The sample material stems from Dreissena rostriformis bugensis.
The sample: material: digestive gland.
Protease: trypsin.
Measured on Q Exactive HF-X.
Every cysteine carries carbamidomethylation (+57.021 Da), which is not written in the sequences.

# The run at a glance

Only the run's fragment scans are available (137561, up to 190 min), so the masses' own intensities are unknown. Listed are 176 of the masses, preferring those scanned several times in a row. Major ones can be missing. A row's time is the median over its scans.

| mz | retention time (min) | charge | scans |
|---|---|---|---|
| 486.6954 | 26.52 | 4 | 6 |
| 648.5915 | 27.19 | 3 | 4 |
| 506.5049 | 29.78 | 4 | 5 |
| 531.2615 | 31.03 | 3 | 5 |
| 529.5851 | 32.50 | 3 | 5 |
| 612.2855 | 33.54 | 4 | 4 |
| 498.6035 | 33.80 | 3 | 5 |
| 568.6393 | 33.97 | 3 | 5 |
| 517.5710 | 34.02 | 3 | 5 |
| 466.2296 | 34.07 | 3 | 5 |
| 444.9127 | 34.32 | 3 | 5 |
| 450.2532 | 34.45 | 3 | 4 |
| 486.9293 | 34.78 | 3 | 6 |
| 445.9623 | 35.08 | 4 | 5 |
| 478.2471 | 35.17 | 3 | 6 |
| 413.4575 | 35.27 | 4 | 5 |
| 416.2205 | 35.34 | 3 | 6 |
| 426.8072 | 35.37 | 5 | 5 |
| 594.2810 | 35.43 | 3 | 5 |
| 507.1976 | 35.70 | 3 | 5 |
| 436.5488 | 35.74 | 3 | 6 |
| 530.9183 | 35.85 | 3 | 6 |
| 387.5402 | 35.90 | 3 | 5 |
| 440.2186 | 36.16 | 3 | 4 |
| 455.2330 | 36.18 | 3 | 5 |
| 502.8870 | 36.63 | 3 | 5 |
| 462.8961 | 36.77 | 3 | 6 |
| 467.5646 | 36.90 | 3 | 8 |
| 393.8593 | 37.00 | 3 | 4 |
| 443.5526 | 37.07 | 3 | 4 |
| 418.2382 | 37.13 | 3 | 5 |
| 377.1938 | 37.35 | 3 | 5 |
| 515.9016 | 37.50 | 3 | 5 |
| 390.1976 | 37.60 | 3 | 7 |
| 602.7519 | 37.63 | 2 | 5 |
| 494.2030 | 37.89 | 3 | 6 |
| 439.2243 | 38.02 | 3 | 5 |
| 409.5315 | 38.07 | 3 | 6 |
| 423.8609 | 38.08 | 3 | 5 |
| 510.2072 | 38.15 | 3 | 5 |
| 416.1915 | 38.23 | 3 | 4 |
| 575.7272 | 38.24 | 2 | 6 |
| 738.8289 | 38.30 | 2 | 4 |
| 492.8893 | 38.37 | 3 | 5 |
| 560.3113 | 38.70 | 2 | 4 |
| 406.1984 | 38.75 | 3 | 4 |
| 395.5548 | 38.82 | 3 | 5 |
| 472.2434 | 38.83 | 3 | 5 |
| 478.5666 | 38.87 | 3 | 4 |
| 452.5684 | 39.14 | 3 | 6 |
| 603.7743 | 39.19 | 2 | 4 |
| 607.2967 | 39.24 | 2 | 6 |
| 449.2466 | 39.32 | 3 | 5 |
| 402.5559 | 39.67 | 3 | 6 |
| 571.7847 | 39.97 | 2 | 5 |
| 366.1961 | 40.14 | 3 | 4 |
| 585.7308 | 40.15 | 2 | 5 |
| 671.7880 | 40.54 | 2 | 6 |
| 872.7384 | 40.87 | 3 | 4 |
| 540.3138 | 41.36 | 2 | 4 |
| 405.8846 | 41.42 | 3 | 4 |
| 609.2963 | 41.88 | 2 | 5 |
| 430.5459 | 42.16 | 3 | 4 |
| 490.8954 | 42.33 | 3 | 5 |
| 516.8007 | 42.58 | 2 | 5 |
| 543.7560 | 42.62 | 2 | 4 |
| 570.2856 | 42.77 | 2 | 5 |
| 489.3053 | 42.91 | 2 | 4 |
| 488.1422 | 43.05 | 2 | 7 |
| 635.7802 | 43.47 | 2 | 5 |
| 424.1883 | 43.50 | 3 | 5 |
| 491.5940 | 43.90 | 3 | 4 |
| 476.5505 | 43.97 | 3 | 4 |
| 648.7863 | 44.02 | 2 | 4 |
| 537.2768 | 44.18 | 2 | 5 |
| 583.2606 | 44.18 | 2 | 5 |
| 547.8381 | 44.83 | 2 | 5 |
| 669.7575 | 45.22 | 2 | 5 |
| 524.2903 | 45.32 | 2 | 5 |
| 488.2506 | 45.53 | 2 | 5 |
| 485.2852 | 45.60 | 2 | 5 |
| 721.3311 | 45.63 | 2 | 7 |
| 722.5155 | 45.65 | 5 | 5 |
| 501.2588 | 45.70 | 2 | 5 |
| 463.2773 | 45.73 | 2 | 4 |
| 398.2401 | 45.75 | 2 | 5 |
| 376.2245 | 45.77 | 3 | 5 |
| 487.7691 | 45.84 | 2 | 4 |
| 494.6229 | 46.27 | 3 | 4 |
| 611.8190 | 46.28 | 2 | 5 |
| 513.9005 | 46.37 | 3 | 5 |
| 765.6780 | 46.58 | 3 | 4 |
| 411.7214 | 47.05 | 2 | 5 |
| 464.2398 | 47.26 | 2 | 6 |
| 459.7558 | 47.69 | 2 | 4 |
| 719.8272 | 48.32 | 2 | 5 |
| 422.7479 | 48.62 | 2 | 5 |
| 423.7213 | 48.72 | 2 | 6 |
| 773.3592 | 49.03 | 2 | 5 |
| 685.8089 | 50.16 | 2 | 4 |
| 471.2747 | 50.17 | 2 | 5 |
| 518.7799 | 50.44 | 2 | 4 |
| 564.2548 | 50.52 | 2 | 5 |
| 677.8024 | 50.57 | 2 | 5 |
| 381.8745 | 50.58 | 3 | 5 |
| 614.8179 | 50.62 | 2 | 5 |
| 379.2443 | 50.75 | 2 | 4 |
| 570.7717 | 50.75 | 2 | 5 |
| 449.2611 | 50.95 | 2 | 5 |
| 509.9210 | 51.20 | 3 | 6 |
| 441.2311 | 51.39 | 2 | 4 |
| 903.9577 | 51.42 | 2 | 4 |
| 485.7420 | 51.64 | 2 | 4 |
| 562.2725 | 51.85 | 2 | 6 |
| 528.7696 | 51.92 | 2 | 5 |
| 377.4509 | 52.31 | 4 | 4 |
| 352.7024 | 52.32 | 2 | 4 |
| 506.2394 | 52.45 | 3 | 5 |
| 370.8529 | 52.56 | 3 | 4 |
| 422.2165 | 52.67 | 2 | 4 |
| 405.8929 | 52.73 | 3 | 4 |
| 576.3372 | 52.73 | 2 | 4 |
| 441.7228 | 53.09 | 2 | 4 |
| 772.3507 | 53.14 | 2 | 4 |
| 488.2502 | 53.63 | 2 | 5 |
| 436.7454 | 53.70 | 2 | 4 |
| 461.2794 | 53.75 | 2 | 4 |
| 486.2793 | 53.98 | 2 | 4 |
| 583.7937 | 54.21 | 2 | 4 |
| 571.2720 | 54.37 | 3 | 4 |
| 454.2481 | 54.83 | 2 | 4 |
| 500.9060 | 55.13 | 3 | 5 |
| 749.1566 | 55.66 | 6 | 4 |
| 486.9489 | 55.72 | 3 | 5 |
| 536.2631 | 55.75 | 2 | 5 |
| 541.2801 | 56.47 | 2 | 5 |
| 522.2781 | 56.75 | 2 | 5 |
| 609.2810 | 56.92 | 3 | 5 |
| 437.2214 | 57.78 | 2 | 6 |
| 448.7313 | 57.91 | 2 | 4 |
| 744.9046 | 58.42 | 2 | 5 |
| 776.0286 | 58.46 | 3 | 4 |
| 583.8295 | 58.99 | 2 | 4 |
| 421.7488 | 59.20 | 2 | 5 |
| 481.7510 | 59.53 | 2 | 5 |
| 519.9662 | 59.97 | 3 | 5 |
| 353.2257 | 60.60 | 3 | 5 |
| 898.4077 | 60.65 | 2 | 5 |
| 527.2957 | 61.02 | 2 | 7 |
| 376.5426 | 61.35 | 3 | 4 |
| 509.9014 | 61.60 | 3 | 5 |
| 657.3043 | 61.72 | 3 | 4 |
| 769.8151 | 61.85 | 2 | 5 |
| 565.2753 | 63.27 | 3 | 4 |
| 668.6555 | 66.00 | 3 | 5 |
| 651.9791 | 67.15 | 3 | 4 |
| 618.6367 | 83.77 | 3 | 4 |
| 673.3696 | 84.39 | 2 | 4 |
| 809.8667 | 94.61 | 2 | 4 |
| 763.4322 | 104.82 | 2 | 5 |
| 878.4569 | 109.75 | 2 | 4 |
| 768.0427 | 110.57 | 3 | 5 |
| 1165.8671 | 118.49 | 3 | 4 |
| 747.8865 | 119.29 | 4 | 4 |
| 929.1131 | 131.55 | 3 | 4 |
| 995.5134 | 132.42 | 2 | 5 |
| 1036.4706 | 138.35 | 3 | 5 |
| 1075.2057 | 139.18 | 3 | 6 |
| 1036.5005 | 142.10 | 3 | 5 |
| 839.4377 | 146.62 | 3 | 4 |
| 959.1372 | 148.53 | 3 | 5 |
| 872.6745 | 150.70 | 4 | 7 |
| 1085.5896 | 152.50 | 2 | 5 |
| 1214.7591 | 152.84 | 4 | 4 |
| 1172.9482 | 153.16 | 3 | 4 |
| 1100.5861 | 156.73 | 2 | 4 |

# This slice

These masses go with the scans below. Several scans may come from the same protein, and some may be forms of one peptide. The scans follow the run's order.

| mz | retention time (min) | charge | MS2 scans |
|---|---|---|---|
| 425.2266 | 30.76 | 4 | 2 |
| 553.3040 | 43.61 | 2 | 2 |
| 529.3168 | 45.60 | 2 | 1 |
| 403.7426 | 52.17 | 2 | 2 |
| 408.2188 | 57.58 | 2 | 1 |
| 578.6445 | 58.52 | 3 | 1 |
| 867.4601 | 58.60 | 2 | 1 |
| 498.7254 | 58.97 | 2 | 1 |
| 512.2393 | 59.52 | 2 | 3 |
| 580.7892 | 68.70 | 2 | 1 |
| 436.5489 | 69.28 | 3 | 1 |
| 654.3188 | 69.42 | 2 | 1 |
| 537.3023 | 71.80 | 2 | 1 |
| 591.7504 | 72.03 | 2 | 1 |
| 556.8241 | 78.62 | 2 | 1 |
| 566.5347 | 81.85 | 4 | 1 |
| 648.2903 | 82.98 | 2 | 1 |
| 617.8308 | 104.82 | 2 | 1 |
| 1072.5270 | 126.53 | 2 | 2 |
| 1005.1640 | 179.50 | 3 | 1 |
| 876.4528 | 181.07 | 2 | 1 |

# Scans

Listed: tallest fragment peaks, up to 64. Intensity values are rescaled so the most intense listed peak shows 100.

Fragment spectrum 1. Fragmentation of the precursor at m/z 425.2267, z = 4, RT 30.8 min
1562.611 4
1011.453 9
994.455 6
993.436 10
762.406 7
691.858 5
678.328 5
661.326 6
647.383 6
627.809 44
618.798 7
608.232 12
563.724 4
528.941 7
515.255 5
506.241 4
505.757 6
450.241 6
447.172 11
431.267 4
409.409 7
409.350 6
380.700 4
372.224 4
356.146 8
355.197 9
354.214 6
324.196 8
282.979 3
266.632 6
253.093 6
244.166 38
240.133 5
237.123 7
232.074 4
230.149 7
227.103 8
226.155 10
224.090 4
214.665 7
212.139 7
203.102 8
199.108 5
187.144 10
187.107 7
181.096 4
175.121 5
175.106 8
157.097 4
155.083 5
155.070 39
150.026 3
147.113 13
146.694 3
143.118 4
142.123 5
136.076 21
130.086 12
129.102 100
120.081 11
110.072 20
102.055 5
Interpreted peaks: 147.113 is y1 +K, 244.166 is y2 +P, 372.224 is y3 +Q, 647.383 is y5 +FK, 324.196 is y5++, 762.406 is y6 +D, 450.241 is y7++ +H, 627.809 is y10++ +PEE, 691.858 is y11++ +K, 528.941 is y13+++ +TT, 129.102 is y1-H2O, 130.086 is y1-NH3, 226.155 is y2-H2O, 354.214 is y3-H2O, 355.197 is y3-NH3, 505.757 is y8-H2O++, 506.241 is y8-NH3++, 618.798 is y10-H2O++, 187.144 is a2, 356.146 is internal PEE, 608.232 is internal PEEHD, 102.055 is imm. E, 110.072 is imm. H, 120.081 is imm. F
Interpretation: ITTKPEEHDFKQPK
Probability: 0.99

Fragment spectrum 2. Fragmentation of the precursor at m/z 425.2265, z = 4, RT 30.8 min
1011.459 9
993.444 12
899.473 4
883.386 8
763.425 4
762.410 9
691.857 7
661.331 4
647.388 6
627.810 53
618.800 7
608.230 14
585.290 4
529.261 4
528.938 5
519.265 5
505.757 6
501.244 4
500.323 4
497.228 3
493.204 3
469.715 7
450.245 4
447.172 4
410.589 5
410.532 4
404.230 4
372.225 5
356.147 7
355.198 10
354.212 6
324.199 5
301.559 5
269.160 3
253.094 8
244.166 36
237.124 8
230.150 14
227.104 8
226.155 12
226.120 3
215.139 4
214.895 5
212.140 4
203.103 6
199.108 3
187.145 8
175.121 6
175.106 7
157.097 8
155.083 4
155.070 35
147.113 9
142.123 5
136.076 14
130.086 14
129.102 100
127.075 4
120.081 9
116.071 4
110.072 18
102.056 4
The same precursor as scan 1 and at about the same time. Recurring here: scan 1's y3, y5, y5++, y6, y7++, y10++, y11++ and y13+++.
Interpreted peaks: 147.113 is y1 +K, 244.166 is y2 +P, 372.225 is y3 +Q, 500.323 is y4 +K, 647.388 is y5 +F, 324.199 is y5++, 762.410 is y6 +D, 899.473 is y7 +H, 450.245 is y7++, 627.810 is y10++ +PEE, 691.857 is y11++ +K, 528.938 is y13+++ +TT, 215.139 is b2 +IT, 129.102 is y1-H2O, 130.086 is y1-NH3, 226.155 is y2-H2O, 354.212 is y3-H2O, 355.198 is y3-NH3, 505.757 is y8-H2O++, 618.800 is y10-H2O++, 187.145 is a2, 356.147 is internal PEE, 404.230 is internal FKQ, 493.204 is internal PEEH, 608.230 is internal PEEHD, 102.056 is imm. E, 110.072 is imm. H, 120.081 is imm. F
Interpretation: ITTKPEEHDFKQPK
Probability: 0.99

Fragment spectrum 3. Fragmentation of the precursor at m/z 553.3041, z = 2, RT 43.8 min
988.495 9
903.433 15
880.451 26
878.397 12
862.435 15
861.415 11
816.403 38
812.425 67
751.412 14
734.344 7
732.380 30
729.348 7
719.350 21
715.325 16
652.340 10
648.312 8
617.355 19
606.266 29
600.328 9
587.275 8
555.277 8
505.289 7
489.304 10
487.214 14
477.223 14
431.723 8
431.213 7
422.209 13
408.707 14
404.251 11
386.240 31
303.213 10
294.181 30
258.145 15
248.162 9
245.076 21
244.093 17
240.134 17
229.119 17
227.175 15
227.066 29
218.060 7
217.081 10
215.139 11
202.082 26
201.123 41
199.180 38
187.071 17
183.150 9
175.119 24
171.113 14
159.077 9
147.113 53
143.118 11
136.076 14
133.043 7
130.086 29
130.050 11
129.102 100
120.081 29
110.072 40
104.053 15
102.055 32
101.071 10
Interpreted peaks: 147.113 is y1 +K, 294.181 is y2 +F, 751.412 is y6, 880.451 is y7 +E, 812.425 is b7, 129.102 is y1-H2O, 130.086 is y1-NH3, 862.435 is y7-H2O, 431.723 is y7-H2O++, 102.055 is imm. E, 120.081 is imm. F
Interpretation: KPETLGWFK
Probability: 0.65

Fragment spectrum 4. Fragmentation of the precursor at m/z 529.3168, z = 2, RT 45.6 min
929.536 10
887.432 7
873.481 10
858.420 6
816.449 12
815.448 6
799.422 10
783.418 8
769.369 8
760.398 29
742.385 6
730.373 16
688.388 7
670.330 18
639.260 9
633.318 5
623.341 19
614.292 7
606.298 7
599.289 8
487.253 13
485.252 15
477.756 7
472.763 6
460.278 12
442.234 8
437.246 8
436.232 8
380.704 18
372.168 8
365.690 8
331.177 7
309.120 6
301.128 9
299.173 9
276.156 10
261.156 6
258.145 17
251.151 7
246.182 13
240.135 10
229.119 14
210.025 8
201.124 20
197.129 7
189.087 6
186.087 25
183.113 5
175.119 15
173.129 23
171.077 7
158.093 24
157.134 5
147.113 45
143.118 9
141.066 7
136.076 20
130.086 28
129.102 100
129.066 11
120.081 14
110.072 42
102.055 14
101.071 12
Interpreted peaks: 147.113 is y1 +K, 246.182 is y2 +V, 688.388 is y6, 816.449 is y7 +Q, 929.536 is y8 +L, 129.102 is y1-H2O, 130.086 is y1-NH3, 799.422 is y7-NH3, 101.071 is imm. Q, 102.055 is imm. E
Interpretation: KLQALEEVK
Probability: 0.90

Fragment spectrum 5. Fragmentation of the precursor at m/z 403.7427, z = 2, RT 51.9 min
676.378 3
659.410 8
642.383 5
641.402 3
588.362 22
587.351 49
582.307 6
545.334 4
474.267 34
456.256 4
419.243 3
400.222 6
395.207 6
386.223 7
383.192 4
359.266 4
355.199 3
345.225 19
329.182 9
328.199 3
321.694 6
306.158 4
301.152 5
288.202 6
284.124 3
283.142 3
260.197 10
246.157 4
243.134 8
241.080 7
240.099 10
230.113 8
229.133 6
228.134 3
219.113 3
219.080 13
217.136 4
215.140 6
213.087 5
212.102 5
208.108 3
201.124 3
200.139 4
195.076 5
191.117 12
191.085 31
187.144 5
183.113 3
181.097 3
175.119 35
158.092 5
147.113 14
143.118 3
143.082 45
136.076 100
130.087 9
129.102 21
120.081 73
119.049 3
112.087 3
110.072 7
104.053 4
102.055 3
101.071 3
Interpreted peaks: 147.113 is y1 +K, 260.197 is y2 +I, 359.266 is y3 +V, 659.410 is y6 +ATQ, 219.113 is b2 +FA, 129.102 is y1-H2O, 130.087 is y1-NH3, 641.402 is y6-H2O, 642.383 is y6-NH3, 321.694 is y6-NH3++, 191.117 is a2, 283.142 is internal ATQ-H2O, 301.152 is internal ATQ, 329.182 is internal TQV, 400.222 is internal ATQV, 101.071 is imm. Q, 120.081 is imm. F
Interpretation: FATQVIK
Probability: 0.85

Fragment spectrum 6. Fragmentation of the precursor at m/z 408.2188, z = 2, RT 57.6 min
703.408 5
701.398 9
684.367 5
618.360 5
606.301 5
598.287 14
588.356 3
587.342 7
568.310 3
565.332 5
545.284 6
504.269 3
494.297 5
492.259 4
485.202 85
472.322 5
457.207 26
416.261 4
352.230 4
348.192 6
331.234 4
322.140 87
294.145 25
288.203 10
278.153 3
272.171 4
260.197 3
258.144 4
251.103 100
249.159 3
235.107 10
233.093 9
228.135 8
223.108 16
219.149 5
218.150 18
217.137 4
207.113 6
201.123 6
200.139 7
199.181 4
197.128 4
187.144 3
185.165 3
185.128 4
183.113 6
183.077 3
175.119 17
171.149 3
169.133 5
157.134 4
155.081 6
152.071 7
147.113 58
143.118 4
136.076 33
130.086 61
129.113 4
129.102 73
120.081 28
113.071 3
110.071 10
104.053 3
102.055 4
Interpreted peaks: 147.113 is y1 +K, 218.150 is y2 +A, 331.234 is y3 +I, 235.107 is b2 +AY, 485.202 is b4 +YS, 598.287 is b5 +I, 129.102 is y1-H2O, 130.086 is y1-NH3, 200.139 is y2-H2O, 201.123 is y2-NH3, 207.113 is a2, 457.207 is a4, 136.076 is imm. Y
Interpretation: AYYSIAK
Probability: 0.35
Close rivals: SYAYIAK, probability 0.10; SAYYIAK, probability 0.05; SAYYLAK, probability 0.05

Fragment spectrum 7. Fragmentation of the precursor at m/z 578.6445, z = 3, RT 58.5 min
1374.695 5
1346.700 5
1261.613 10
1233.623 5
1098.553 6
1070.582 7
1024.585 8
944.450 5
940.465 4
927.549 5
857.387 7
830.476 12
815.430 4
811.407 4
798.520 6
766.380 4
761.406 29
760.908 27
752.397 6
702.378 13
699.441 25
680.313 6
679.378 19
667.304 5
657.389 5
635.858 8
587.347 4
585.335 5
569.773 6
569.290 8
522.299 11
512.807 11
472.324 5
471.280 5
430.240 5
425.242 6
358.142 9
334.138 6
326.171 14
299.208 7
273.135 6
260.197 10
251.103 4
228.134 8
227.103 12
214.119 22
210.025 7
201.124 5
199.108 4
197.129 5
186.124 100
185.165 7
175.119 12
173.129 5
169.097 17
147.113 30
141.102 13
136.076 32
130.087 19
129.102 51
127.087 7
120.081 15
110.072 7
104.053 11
Interpreted peaks: 147.113 is y1 +K, 260.197 is y2 +I, 657.389 is y7, 471.280 is y9++ +QR, 585.335 is y11++ +VE, 635.858 is y12++ +T, 679.378 is y13++ +S, 760.908 is y14++ +Y, 214.119 is b2 +NV, 129.102 is y1-H2O, 130.087 is y1-NH3, 201.124 is y4-NH3++, 752.397 is y14-NH3++, 186.124 is a2, 136.076 is imm. Y, 761.406 is y14++ isotope
Interpretation: NVYSTVEQRPAASAIK
Probability: 0.99

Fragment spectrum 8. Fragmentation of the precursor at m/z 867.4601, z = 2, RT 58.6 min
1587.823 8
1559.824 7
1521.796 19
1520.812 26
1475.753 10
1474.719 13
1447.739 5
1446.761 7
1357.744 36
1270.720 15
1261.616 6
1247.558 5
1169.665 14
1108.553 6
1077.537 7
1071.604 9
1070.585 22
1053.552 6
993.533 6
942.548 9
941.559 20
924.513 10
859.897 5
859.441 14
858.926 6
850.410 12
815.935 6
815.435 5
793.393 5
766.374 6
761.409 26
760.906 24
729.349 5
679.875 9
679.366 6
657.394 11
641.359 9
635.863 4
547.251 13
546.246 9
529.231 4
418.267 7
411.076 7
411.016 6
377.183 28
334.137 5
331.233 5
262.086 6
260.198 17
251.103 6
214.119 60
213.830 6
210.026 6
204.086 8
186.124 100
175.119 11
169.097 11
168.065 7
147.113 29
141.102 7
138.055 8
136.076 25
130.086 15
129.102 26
Same neutral mass as scan 7, in a different charge state and at about the same time. The peaks in common include that scan's b2, y1, y2, y7, y12++, y13++ and y14++.
Interpreted peaks: 147.113 is y1 +K, 260.198 is y2 +I, 331.233 is y3 +A, 418.267 is y4 +S, 657.394 is y7 +PAA, 941.559 is y9 +QR, 1070.585 is y10 +E, 1169.665 is y11 +V, 1270.720 is y12 +T, 635.863 is y12++, 1357.744 is y13 +S, 679.366 is y13++, 1520.812 is y14 +Y, 760.906 is y14++, 214.119 is b2 +NV, 377.183 is b3 +Y, 1077.537 is b9, 1474.719 is b14, 1587.823 is b15 +I, 129.102 is y1-H2O, 130.086 is y1-NH3, 924.513 is y9-NH3, 547.251 is b5-H2O, 729.349 is b14-NH3++, 186.124 is a2, 1559.824 is a15, 141.102 is internal PA-CO, 169.097 is internal PA, 251.103 is internal YS, 136.076 is imm. Y, 761.409 is y14++ isotope
Interpretation: NVYSTVEQRPAASAIK
Probability: 0.99

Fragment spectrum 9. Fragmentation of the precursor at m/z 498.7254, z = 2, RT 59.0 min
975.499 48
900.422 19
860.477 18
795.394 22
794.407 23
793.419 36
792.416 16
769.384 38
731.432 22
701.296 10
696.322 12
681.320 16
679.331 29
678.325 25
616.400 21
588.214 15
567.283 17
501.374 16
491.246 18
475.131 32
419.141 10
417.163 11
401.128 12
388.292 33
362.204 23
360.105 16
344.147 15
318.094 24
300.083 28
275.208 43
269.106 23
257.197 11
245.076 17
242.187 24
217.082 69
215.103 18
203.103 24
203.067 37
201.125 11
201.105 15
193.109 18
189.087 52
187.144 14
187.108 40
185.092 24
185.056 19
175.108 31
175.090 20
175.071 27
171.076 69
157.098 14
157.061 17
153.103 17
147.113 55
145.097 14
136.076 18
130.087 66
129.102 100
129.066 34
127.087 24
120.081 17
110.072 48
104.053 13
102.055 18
Interpreted peaks: 147.113 is y1 +K, 269.106 is b2 +HM, 129.102 is y1-H2O, 130.087 is y1-NH3, 701.296 is b5-H2O, 104.053 is imm. M, 110.072 is imm. H, 136.076 is imm. Y
Interpretation: HMYWTMK
Probability: 0.80
Probable second peptide in the scan: TDSDVDEDDILKK, 3+, precursor 498.24. Ions: 217.082 is b2, 275.208 is y2, 388.292 is y3, 419.141 is b4, 501.374 is y4, 616.400 is y5, 731.432 is y6, 860.477 is y7, 975.499 is y8

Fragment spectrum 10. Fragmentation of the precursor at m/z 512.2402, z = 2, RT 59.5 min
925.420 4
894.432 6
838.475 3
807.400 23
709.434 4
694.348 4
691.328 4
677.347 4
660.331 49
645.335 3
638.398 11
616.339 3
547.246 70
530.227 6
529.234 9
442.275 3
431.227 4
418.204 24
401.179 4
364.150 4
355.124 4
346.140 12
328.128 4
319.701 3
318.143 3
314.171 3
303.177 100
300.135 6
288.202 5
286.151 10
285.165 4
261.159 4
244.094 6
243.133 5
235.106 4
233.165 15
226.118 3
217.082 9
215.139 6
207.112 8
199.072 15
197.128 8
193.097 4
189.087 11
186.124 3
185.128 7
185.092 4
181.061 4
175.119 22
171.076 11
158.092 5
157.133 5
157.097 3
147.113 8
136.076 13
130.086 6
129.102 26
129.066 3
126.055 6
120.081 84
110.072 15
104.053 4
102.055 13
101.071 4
Interpreted peaks: 147.113 is y1 +K, 261.159 is y2 +N, 660.331 is y6, 807.400 is y7 +F, 217.082 is b2 +TD, 364.150 is b3 +F, 129.102 is y1-H2O, 130.086 is y1-NH3, 199.072 is b2-H2O, 346.140 is b3-H2O, 189.087 is a2, 120.081 is imm. F
Interpretation: TDFGDNLNK
Probability: 0.50

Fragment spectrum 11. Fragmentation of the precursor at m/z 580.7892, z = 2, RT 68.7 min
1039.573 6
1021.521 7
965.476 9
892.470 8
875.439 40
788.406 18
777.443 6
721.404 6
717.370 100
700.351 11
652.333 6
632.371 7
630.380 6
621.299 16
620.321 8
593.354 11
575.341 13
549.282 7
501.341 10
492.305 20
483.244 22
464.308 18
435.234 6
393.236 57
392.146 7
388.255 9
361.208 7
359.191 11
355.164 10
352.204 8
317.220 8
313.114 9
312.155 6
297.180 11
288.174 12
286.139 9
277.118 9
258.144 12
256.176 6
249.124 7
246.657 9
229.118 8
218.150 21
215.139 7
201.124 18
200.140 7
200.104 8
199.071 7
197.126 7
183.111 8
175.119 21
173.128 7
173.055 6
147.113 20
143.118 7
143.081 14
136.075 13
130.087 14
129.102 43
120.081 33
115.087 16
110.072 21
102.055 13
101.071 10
Interpreted peaks: 175.119 is y1 +R, 549.282 is y4 +TIC, 620.321 is y5 +A, 717.370 is y6 +P, 359.191 is y6++, 788.406 is y7 +A, 875.439 is y8 +S, 173.055 is b2 +DG, 286.139 is b3 +L, 700.351 is y6-NH3, 355.164 is b4-H2O, 258.144 is a3
Interpretation: DGLSAPATICR
Probability: 0.99

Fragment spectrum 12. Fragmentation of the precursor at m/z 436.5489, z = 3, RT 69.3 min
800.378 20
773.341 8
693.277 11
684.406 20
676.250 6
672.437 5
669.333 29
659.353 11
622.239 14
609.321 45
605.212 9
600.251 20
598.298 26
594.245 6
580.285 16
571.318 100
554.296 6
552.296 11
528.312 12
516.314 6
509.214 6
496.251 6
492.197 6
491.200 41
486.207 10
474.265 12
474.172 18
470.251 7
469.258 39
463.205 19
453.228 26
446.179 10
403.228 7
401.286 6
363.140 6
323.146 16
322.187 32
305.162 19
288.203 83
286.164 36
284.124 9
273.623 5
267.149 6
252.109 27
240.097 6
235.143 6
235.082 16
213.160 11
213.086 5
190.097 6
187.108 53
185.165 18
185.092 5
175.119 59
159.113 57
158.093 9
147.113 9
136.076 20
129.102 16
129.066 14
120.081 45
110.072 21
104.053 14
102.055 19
Interpreted peaks: 175.119 is y1 +R, 322.187 is y2 +F, 453.228 is y3 +M, 552.296 is y4 +V, 609.321 is y5 +G, 305.162 is y5++, 252.109 is b2 +NH, 323.146 is b3 +A, 486.207 is b4 +Y, 600.251 is b5 +N, 158.093 is y1-NH3, 235.082 is b2-NH3, 104.053 is imm. M, 110.072 is imm. H, 120.081 is imm. F, 136.076 is imm. Y
Interpretation: NHAYNVGVMFR
Probability: 0.99

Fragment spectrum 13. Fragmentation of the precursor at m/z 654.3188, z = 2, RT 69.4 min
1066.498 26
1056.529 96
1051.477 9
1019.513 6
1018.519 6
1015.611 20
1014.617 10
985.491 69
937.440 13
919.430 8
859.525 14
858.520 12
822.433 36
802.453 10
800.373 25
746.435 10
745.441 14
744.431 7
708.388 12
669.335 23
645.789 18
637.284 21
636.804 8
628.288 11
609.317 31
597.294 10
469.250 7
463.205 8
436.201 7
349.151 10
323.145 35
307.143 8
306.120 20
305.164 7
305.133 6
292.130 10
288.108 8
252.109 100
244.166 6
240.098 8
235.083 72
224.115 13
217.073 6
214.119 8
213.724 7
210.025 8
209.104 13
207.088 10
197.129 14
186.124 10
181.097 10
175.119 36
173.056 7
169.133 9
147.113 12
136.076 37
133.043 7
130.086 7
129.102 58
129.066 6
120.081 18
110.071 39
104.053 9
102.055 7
Same neutral mass as scan 12, at another charge and at about the same time. Recurring here: that scan's b2, b3, y1, y5 and y5++.
Interpreted peaks: 175.119 is y1 +R, 609.317 is y5, 305.164 is y5++, 708.388 is y6 +V, 822.433 is y7 +N, 985.491 is y8 +Y, 1056.529 is y9 +A, 597.294 is y10++ +H, 252.109 is b2 +NH, 323.145 is b3 +A, 436.201 is y3-NH3, 235.083 is b2-NH3, 305.133 is b3-H2O, 306.120 is b3-NH3, 224.115 is a2, 186.124 is internal NV-CO, 209.104 is internal HA, 214.119 is internal NV, 349.151 is internal AYN, 104.053 is imm. M, 110.071 is imm. H, 120.081 is imm. F, 136.076 is imm. Y
Interpretation: NHAYNVGVMFR
Probability: 0.99
Probable second peptide in the scan: EQNHMAEFFR, 2+, precursor 654.79. Ions: 669.335 is y5, 800.373 is y6, 937.440 is y7, 1051.477 is y8

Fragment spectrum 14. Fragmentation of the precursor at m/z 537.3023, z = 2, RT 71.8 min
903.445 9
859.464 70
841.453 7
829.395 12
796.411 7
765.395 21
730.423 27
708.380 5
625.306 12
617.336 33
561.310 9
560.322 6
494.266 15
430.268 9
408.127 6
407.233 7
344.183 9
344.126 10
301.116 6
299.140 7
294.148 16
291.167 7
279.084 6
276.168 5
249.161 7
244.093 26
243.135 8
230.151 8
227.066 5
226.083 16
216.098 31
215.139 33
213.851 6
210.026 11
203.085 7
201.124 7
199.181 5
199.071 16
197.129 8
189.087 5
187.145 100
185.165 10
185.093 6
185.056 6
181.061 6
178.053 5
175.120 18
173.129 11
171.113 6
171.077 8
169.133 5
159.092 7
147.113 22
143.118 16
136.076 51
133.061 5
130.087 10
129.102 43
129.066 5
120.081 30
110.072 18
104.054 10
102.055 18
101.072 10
Interpreted peaks: 175.120 is y1 +R, 276.168 is y2 +T, 560.322 is y5 +NGL, 617.336 is y6 +G, 730.423 is y7 +L, 859.464 is y8 +E, 215.139 is b2 +TI, 344.183 is b3 +E, 841.453 is y8-H2O, 197.129 is b2-H2O, 187.145 is a2, 102.055 is imm. E
Interpretation: TIELGNGLTR
Probability: 0.99
Probable second peptide in the scan: NEGFMSLM[Oxidation]K, 2+, precursor 536.74. Ions: 147.113 is y1, 244.093 is b2, 294.148 is y2, 301.116 is b3, 407.233 is y3, 494.266 is y4, 625.306 is y5, 829.395 is y7

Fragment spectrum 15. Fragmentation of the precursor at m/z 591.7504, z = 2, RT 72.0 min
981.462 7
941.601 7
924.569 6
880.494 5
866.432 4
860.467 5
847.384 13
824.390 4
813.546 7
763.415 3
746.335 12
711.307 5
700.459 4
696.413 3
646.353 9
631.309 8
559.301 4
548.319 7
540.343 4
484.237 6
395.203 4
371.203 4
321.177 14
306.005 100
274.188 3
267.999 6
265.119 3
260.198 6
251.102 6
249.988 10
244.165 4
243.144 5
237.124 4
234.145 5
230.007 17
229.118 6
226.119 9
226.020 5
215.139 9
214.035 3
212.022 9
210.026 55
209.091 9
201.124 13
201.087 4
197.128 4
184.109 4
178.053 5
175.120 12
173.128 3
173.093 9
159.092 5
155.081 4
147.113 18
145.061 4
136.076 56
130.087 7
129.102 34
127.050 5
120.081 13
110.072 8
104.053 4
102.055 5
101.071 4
Interpreted peaks: 147.113 is y1 +K, 234.145 is y2 +S, 321.177 is y3 +S, 484.237 is y4 +Y, 631.309 is y5 +F, 746.335 is y6 +D, 847.384 is y7 +T, 129.102 is y1-H2O, 130.087 is y1-NH3, 145.061 is a2, 120.081 is imm. F, 136.076 is imm. Y
Interpretation: GDYTDFYSSK
Probability: 0.99

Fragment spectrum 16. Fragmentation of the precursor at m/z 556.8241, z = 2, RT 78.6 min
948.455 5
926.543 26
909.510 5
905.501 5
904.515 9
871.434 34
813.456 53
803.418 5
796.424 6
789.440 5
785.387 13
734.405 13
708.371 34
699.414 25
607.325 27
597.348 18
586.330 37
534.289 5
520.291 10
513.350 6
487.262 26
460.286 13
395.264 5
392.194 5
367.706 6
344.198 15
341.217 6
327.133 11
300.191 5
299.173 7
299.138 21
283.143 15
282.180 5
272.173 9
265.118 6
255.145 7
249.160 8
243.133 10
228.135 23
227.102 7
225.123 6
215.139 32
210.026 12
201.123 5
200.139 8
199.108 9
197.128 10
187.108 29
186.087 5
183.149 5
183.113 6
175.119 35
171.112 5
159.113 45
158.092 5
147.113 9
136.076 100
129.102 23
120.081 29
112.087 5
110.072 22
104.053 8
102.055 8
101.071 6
Interpreted peaks: 175.119 is y1 +R, 272.173 is y2 +P, 487.262 is y4 +NT, 586.330 is y5 +V, 699.414 is y6 +L, 813.456 is y7 +N, 926.543 is y8 +I, 187.108 is b2 +SV, 300.191 is b3 +I, 158.092 is y1-NH3, 255.145 is y2-NH3, 796.424 is y7-NH3, 909.510 is y8-NH3, 282.180 is b3-H2O, 159.113 is a2, 341.217 is internal INL, 112.087 is imm. R-NH3
Interpretation: SVINLVNTPR
Probability: 0.99

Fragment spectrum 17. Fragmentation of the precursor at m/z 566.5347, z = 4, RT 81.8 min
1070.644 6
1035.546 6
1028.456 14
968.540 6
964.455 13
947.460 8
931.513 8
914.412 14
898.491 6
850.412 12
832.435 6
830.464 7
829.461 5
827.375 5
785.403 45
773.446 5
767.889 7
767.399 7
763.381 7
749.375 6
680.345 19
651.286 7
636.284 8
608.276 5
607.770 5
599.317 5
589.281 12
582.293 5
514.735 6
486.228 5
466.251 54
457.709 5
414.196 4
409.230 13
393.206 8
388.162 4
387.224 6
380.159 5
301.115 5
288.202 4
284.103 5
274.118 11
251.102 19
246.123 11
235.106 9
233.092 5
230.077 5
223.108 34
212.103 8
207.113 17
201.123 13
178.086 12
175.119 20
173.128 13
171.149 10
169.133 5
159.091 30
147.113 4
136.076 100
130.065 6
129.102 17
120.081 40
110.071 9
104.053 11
Interpreted peaks: 175.119 is y1 +R, 589.281 is y5, 785.403 is y7 +PV, 393.206 is y7++, 898.491 is y8 +I, 1035.546 is y9 +H, 767.399 is y13++, 486.228 is b5, 599.317 is b6 +L, 235.106 is b5-NH3++, 582.293 is b6-NH3, 301.115 is internal DNA, 414.196 is internal DNAL, 636.284 is internal PNWTH, 749.375 is internal PNWTHI, 104.053 is imm. M, 110.071 is imm. H, 136.076 is imm. Y, 159.091 is imm. W
Interpretation: GKDNALMPNWTHIPVGYHGR
Probability: 0.90
Probable second peptide in the scan: YSFSWNSM[Oxidation]DVGPHR, 3+, precursor 566.92. Ions: 251.102 is b2, 409.230 is y3, 466.251 is y4, 680.345 is y6, 914.412 is y8, 1028.456 is y9

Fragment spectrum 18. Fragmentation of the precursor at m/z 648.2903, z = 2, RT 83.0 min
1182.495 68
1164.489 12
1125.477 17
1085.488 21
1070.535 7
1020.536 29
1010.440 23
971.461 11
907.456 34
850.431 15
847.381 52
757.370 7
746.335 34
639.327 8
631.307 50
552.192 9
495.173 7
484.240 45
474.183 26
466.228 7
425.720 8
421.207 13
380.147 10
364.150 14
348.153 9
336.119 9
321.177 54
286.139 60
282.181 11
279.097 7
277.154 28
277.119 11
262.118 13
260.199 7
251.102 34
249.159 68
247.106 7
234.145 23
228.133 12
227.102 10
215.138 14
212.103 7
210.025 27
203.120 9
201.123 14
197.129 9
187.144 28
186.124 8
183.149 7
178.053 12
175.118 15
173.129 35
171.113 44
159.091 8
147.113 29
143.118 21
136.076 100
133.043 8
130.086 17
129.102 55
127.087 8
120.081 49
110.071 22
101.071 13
Against scan 15, this peptide measures about 113.08 Da heavier. Recurring here: scan 15's y1, y2, y3, y4, y5, y6 and y7.
Interpreted peaks: 147.113 is y1 +K, 234.145 is y2 +S, 321.177 is y3 +S, 484.240 is y4 +Y, 631.307 is y5 +F, 746.335 is y6 +D, 847.381 is y7 +T, 1010.440 is y8 +Y, 1125.477 is y9 +D, 1182.495 is y10 +G, 171.113 is b2 +IG, 286.139 is b3 +D, 129.102 is y1-H2O, 130.086 is y1-NH3, 466.228 is y4-H2O, 1164.489 is y10-H2O, 143.118 is a2, 251.102 is internal YS, 279.097 is internal DY, 336.119 is internal GDY, 364.150 is internal TDF, 380.147 is internal DYT, 495.173 is internal DYTD, 120.081 is imm. F, 136.076 is imm. Y
Interpretation: IGDYTDFYSSK
Probability: 0.99

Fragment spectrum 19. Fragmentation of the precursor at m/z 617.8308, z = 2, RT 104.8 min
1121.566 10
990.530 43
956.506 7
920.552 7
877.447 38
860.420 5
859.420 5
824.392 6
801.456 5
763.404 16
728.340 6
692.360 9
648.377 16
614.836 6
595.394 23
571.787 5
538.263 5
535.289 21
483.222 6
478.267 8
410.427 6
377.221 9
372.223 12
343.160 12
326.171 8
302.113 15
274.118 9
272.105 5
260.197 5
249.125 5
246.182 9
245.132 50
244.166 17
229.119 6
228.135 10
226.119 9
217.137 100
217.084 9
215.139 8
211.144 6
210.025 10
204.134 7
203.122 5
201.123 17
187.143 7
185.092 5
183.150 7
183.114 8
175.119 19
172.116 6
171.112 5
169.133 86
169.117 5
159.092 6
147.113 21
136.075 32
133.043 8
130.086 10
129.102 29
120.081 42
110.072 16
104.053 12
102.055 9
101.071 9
Interpreted peaks: 147.113 is y1 +K, 246.182 is y2 +V, 377.221 is y3 +M, 478.267 is y4 +T, 535.289 is y5 +G, 648.377 is y6 +L, 763.404 is y7 +D, 877.447 is y8 +N, 990.530 is y9 +I, 1121.566 is y10 +M, 245.132 is b2 +LM, 129.102 is y1-H2O, 130.086 is y1-NH3, 860.420 is y8-NH3, 217.137 is a2, 343.160 is internal IND, 104.053 is imm. M
Interpretation: LMINDLGTMVK
Probability: 0.99

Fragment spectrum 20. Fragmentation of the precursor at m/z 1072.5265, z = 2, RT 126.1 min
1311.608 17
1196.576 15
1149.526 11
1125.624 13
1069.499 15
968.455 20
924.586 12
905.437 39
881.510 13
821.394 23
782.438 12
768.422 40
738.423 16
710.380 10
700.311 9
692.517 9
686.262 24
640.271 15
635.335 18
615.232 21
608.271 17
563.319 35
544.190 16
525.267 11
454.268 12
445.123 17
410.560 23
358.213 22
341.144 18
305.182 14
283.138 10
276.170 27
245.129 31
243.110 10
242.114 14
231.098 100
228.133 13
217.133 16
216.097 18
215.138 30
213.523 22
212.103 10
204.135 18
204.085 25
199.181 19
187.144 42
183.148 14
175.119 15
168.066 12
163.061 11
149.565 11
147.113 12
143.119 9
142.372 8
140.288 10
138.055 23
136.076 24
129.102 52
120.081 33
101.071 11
Interpreted peaks: nothing assigned
Interpretation: no reliable match

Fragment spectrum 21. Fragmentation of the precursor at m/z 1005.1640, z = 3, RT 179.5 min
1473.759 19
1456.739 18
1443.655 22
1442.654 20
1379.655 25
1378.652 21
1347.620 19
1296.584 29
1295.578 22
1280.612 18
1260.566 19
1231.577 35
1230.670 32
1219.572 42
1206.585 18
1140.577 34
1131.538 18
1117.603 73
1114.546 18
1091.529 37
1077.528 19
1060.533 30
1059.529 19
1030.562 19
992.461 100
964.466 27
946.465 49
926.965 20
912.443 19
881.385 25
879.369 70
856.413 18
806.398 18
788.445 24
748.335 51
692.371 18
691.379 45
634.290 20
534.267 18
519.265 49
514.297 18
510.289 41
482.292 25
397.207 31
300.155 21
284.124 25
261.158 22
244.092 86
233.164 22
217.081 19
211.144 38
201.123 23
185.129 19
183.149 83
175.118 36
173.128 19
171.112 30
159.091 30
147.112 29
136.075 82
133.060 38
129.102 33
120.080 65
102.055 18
Interpreted peaks: 175.118 is y1 +R, 519.265 is y4 +WSA, 634.290 is y5 +D, 748.335 is y6 +N, 879.369 is y7 +M, 992.461 is y8 +L, 1091.529 is y9 +V, 1295.578 is y11 +GM[Oxidation], 1442.654 is y12 +F, 171.112 is b2 +LG, 300.155 is b3 +E, 397.207 is b4 +P, 510.289 is b5 +I, 1231.577 is y11-CH4SO, 1378.652 is y12-CH4SO, 284.124 is internal GEP, 102.055 is imm. E, 120.080 is imm. F, 136.075 is imm. Y, 159.091 is imm. W, 1296.584 is y11 isotope, 1379.655 is y12-CH4SO isotope, 1443.655 is y12 isotope
Interpretation: LGEPIPIEKAEDYIFGM[Oxidation]VLMNDWSAR picked at isotope +3
Probability: 0.99

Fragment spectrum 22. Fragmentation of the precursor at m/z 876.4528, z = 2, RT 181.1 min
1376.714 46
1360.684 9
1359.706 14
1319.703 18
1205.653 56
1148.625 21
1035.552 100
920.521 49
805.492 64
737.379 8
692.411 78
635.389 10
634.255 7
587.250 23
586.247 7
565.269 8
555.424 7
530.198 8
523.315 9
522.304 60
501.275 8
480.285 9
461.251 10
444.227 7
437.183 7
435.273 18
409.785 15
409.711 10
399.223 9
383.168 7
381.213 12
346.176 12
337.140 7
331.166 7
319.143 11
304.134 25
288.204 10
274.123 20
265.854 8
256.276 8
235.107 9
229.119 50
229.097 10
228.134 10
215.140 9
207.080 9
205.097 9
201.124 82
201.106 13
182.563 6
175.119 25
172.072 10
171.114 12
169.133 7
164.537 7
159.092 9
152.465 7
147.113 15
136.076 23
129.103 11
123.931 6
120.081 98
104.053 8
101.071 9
Interpreted peaks: 175.119 is y1 +R, 288.204 is y2 +L, 435.273 is y3 +F, 522.304 is y4 +S, 635.389 is y5 +I, 692.411 is y6 +G, 805.492 is y7 +L, 920.521 is y8 +D, 1035.552 is y9 +D, 1148.625 is y10 +L, 1205.653 is y11 +G, 1319.703 is y12 +N, 1376.714 is y13 +G, 229.119 is b2 +DL, 1359.706 is y13-NH3, 587.250 is b6-NH3, 201.124 is a2, 171.114 is internal GL, 172.072 is internal GN, 205.097 is internal FG, 235.107 is internal SF, 319.143 is internal FGN, 399.223 is internal DLGI, 120.081 is imm. F
Interpretation: DLFGNGLDDLGISFLR
Probability: 0.99

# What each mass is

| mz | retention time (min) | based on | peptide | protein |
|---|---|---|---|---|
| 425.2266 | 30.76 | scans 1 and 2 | ITTKPEEHDFKQPK | Chorein N-terminal domain-containing protein (A0A9D4LYH3) |
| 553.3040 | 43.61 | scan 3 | KPETLGWFK (uncertain) | NACHT domain-containing protein (A0A9D4HN48), if the peptide is right |
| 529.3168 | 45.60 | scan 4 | KLQALEEVK | Chorein N-terminal domain-containing protein (A0A9D4LYH3) |
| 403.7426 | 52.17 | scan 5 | FATQVIK | Chorein N-terminal domain-containing protein (A0A9D4LYH3) |
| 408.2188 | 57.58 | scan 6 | AYYSIAK (only a guess) | - |
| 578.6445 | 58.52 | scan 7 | NVYSTVEQRPAASAIK | Chorein N-terminal domain-containing protein (A0A9D4LYH3) |
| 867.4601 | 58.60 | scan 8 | NVYSTVEQRPAASAIK | Chorein N-terminal domain-containing protein (A0A9D4LYH3) |
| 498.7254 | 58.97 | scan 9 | HMYWTMK (uncertain) | Fumarylacetoacetase (A0A9D4EQU1), if the peptide is right |
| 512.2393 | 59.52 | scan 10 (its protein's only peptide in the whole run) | TDFGDNLNK (only a guess) | c-SKI SMAD4-binding domain-containing protein (A0A9D4QNR1), if the peptide is right (rests on one peptide) |
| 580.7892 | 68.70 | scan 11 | DGLSAPATICR | Fumarylacetoacetase (A0A9D4EQU1) |
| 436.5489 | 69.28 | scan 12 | NHAYNVGVMFR | Fumarylacetoacetase (A0A9D4EQU1) |
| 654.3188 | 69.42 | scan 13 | NHAYNVGVMFR | Fumarylacetoacetase (A0A9D4EQU1) |
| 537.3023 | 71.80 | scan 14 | TIELGNGLTR | Fumarylacetoacetase (A0A9D4EQU1) |
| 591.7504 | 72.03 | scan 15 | GDYTDFYSSK | Fumarylacetoacetase (A0A9D4EQU1) |
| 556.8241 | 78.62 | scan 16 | SVINLVNTPR | Chorein N-terminal domain-containing protein (A0A9D4LYH3) |
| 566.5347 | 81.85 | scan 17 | GKDNALMPNWTHIPVGYHGR | Fumarylacetoacetase (A0A9D4EQU1) |
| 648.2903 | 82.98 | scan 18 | IGDYTDFYSSK | Fumarylacetoacetase (A0A9D4EQU1) |
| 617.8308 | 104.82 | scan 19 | LMINDLGTMVK | Chorein N-terminal domain-containing protein (A0A9D4LYH3) |
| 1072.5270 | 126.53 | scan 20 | unknown | - |
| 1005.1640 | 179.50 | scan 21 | LGEPIPIEKAEDYIFGM[Oxidation]VLMNDWSAR picked at isotope +3 | Fumarylacetoacetase (A0A9D4EQU1) |
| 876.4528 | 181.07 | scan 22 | DLFGNGLDDLGISFLR | a variant or close relative of Glucosylceramidase (A0A9D4BLY6) |

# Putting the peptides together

- Scans 1, 2, 4, 5, 7, 8, 16 and 19: 6 peptides of Chorein N-terminal domain-containing protein (DPMN_029313, A0A9D4LYH3, Dreissena polymorpha). These scans cover residues 54-62, 83-89, 202-215, 455-470, 823-833 and 862-871 of its 946 residues.
- Scans 11, 12, 13, 14, 15, 17, 18 and 21: 7 peptides of Fumarylacetoacetase (DPMN_162591, A0A9D4EQU1, Dreissena polymorpha). These scans cover residues 121-162, 212-237, 306-316 and 372-381 of its 418 residues. Scan 9 may belong here too.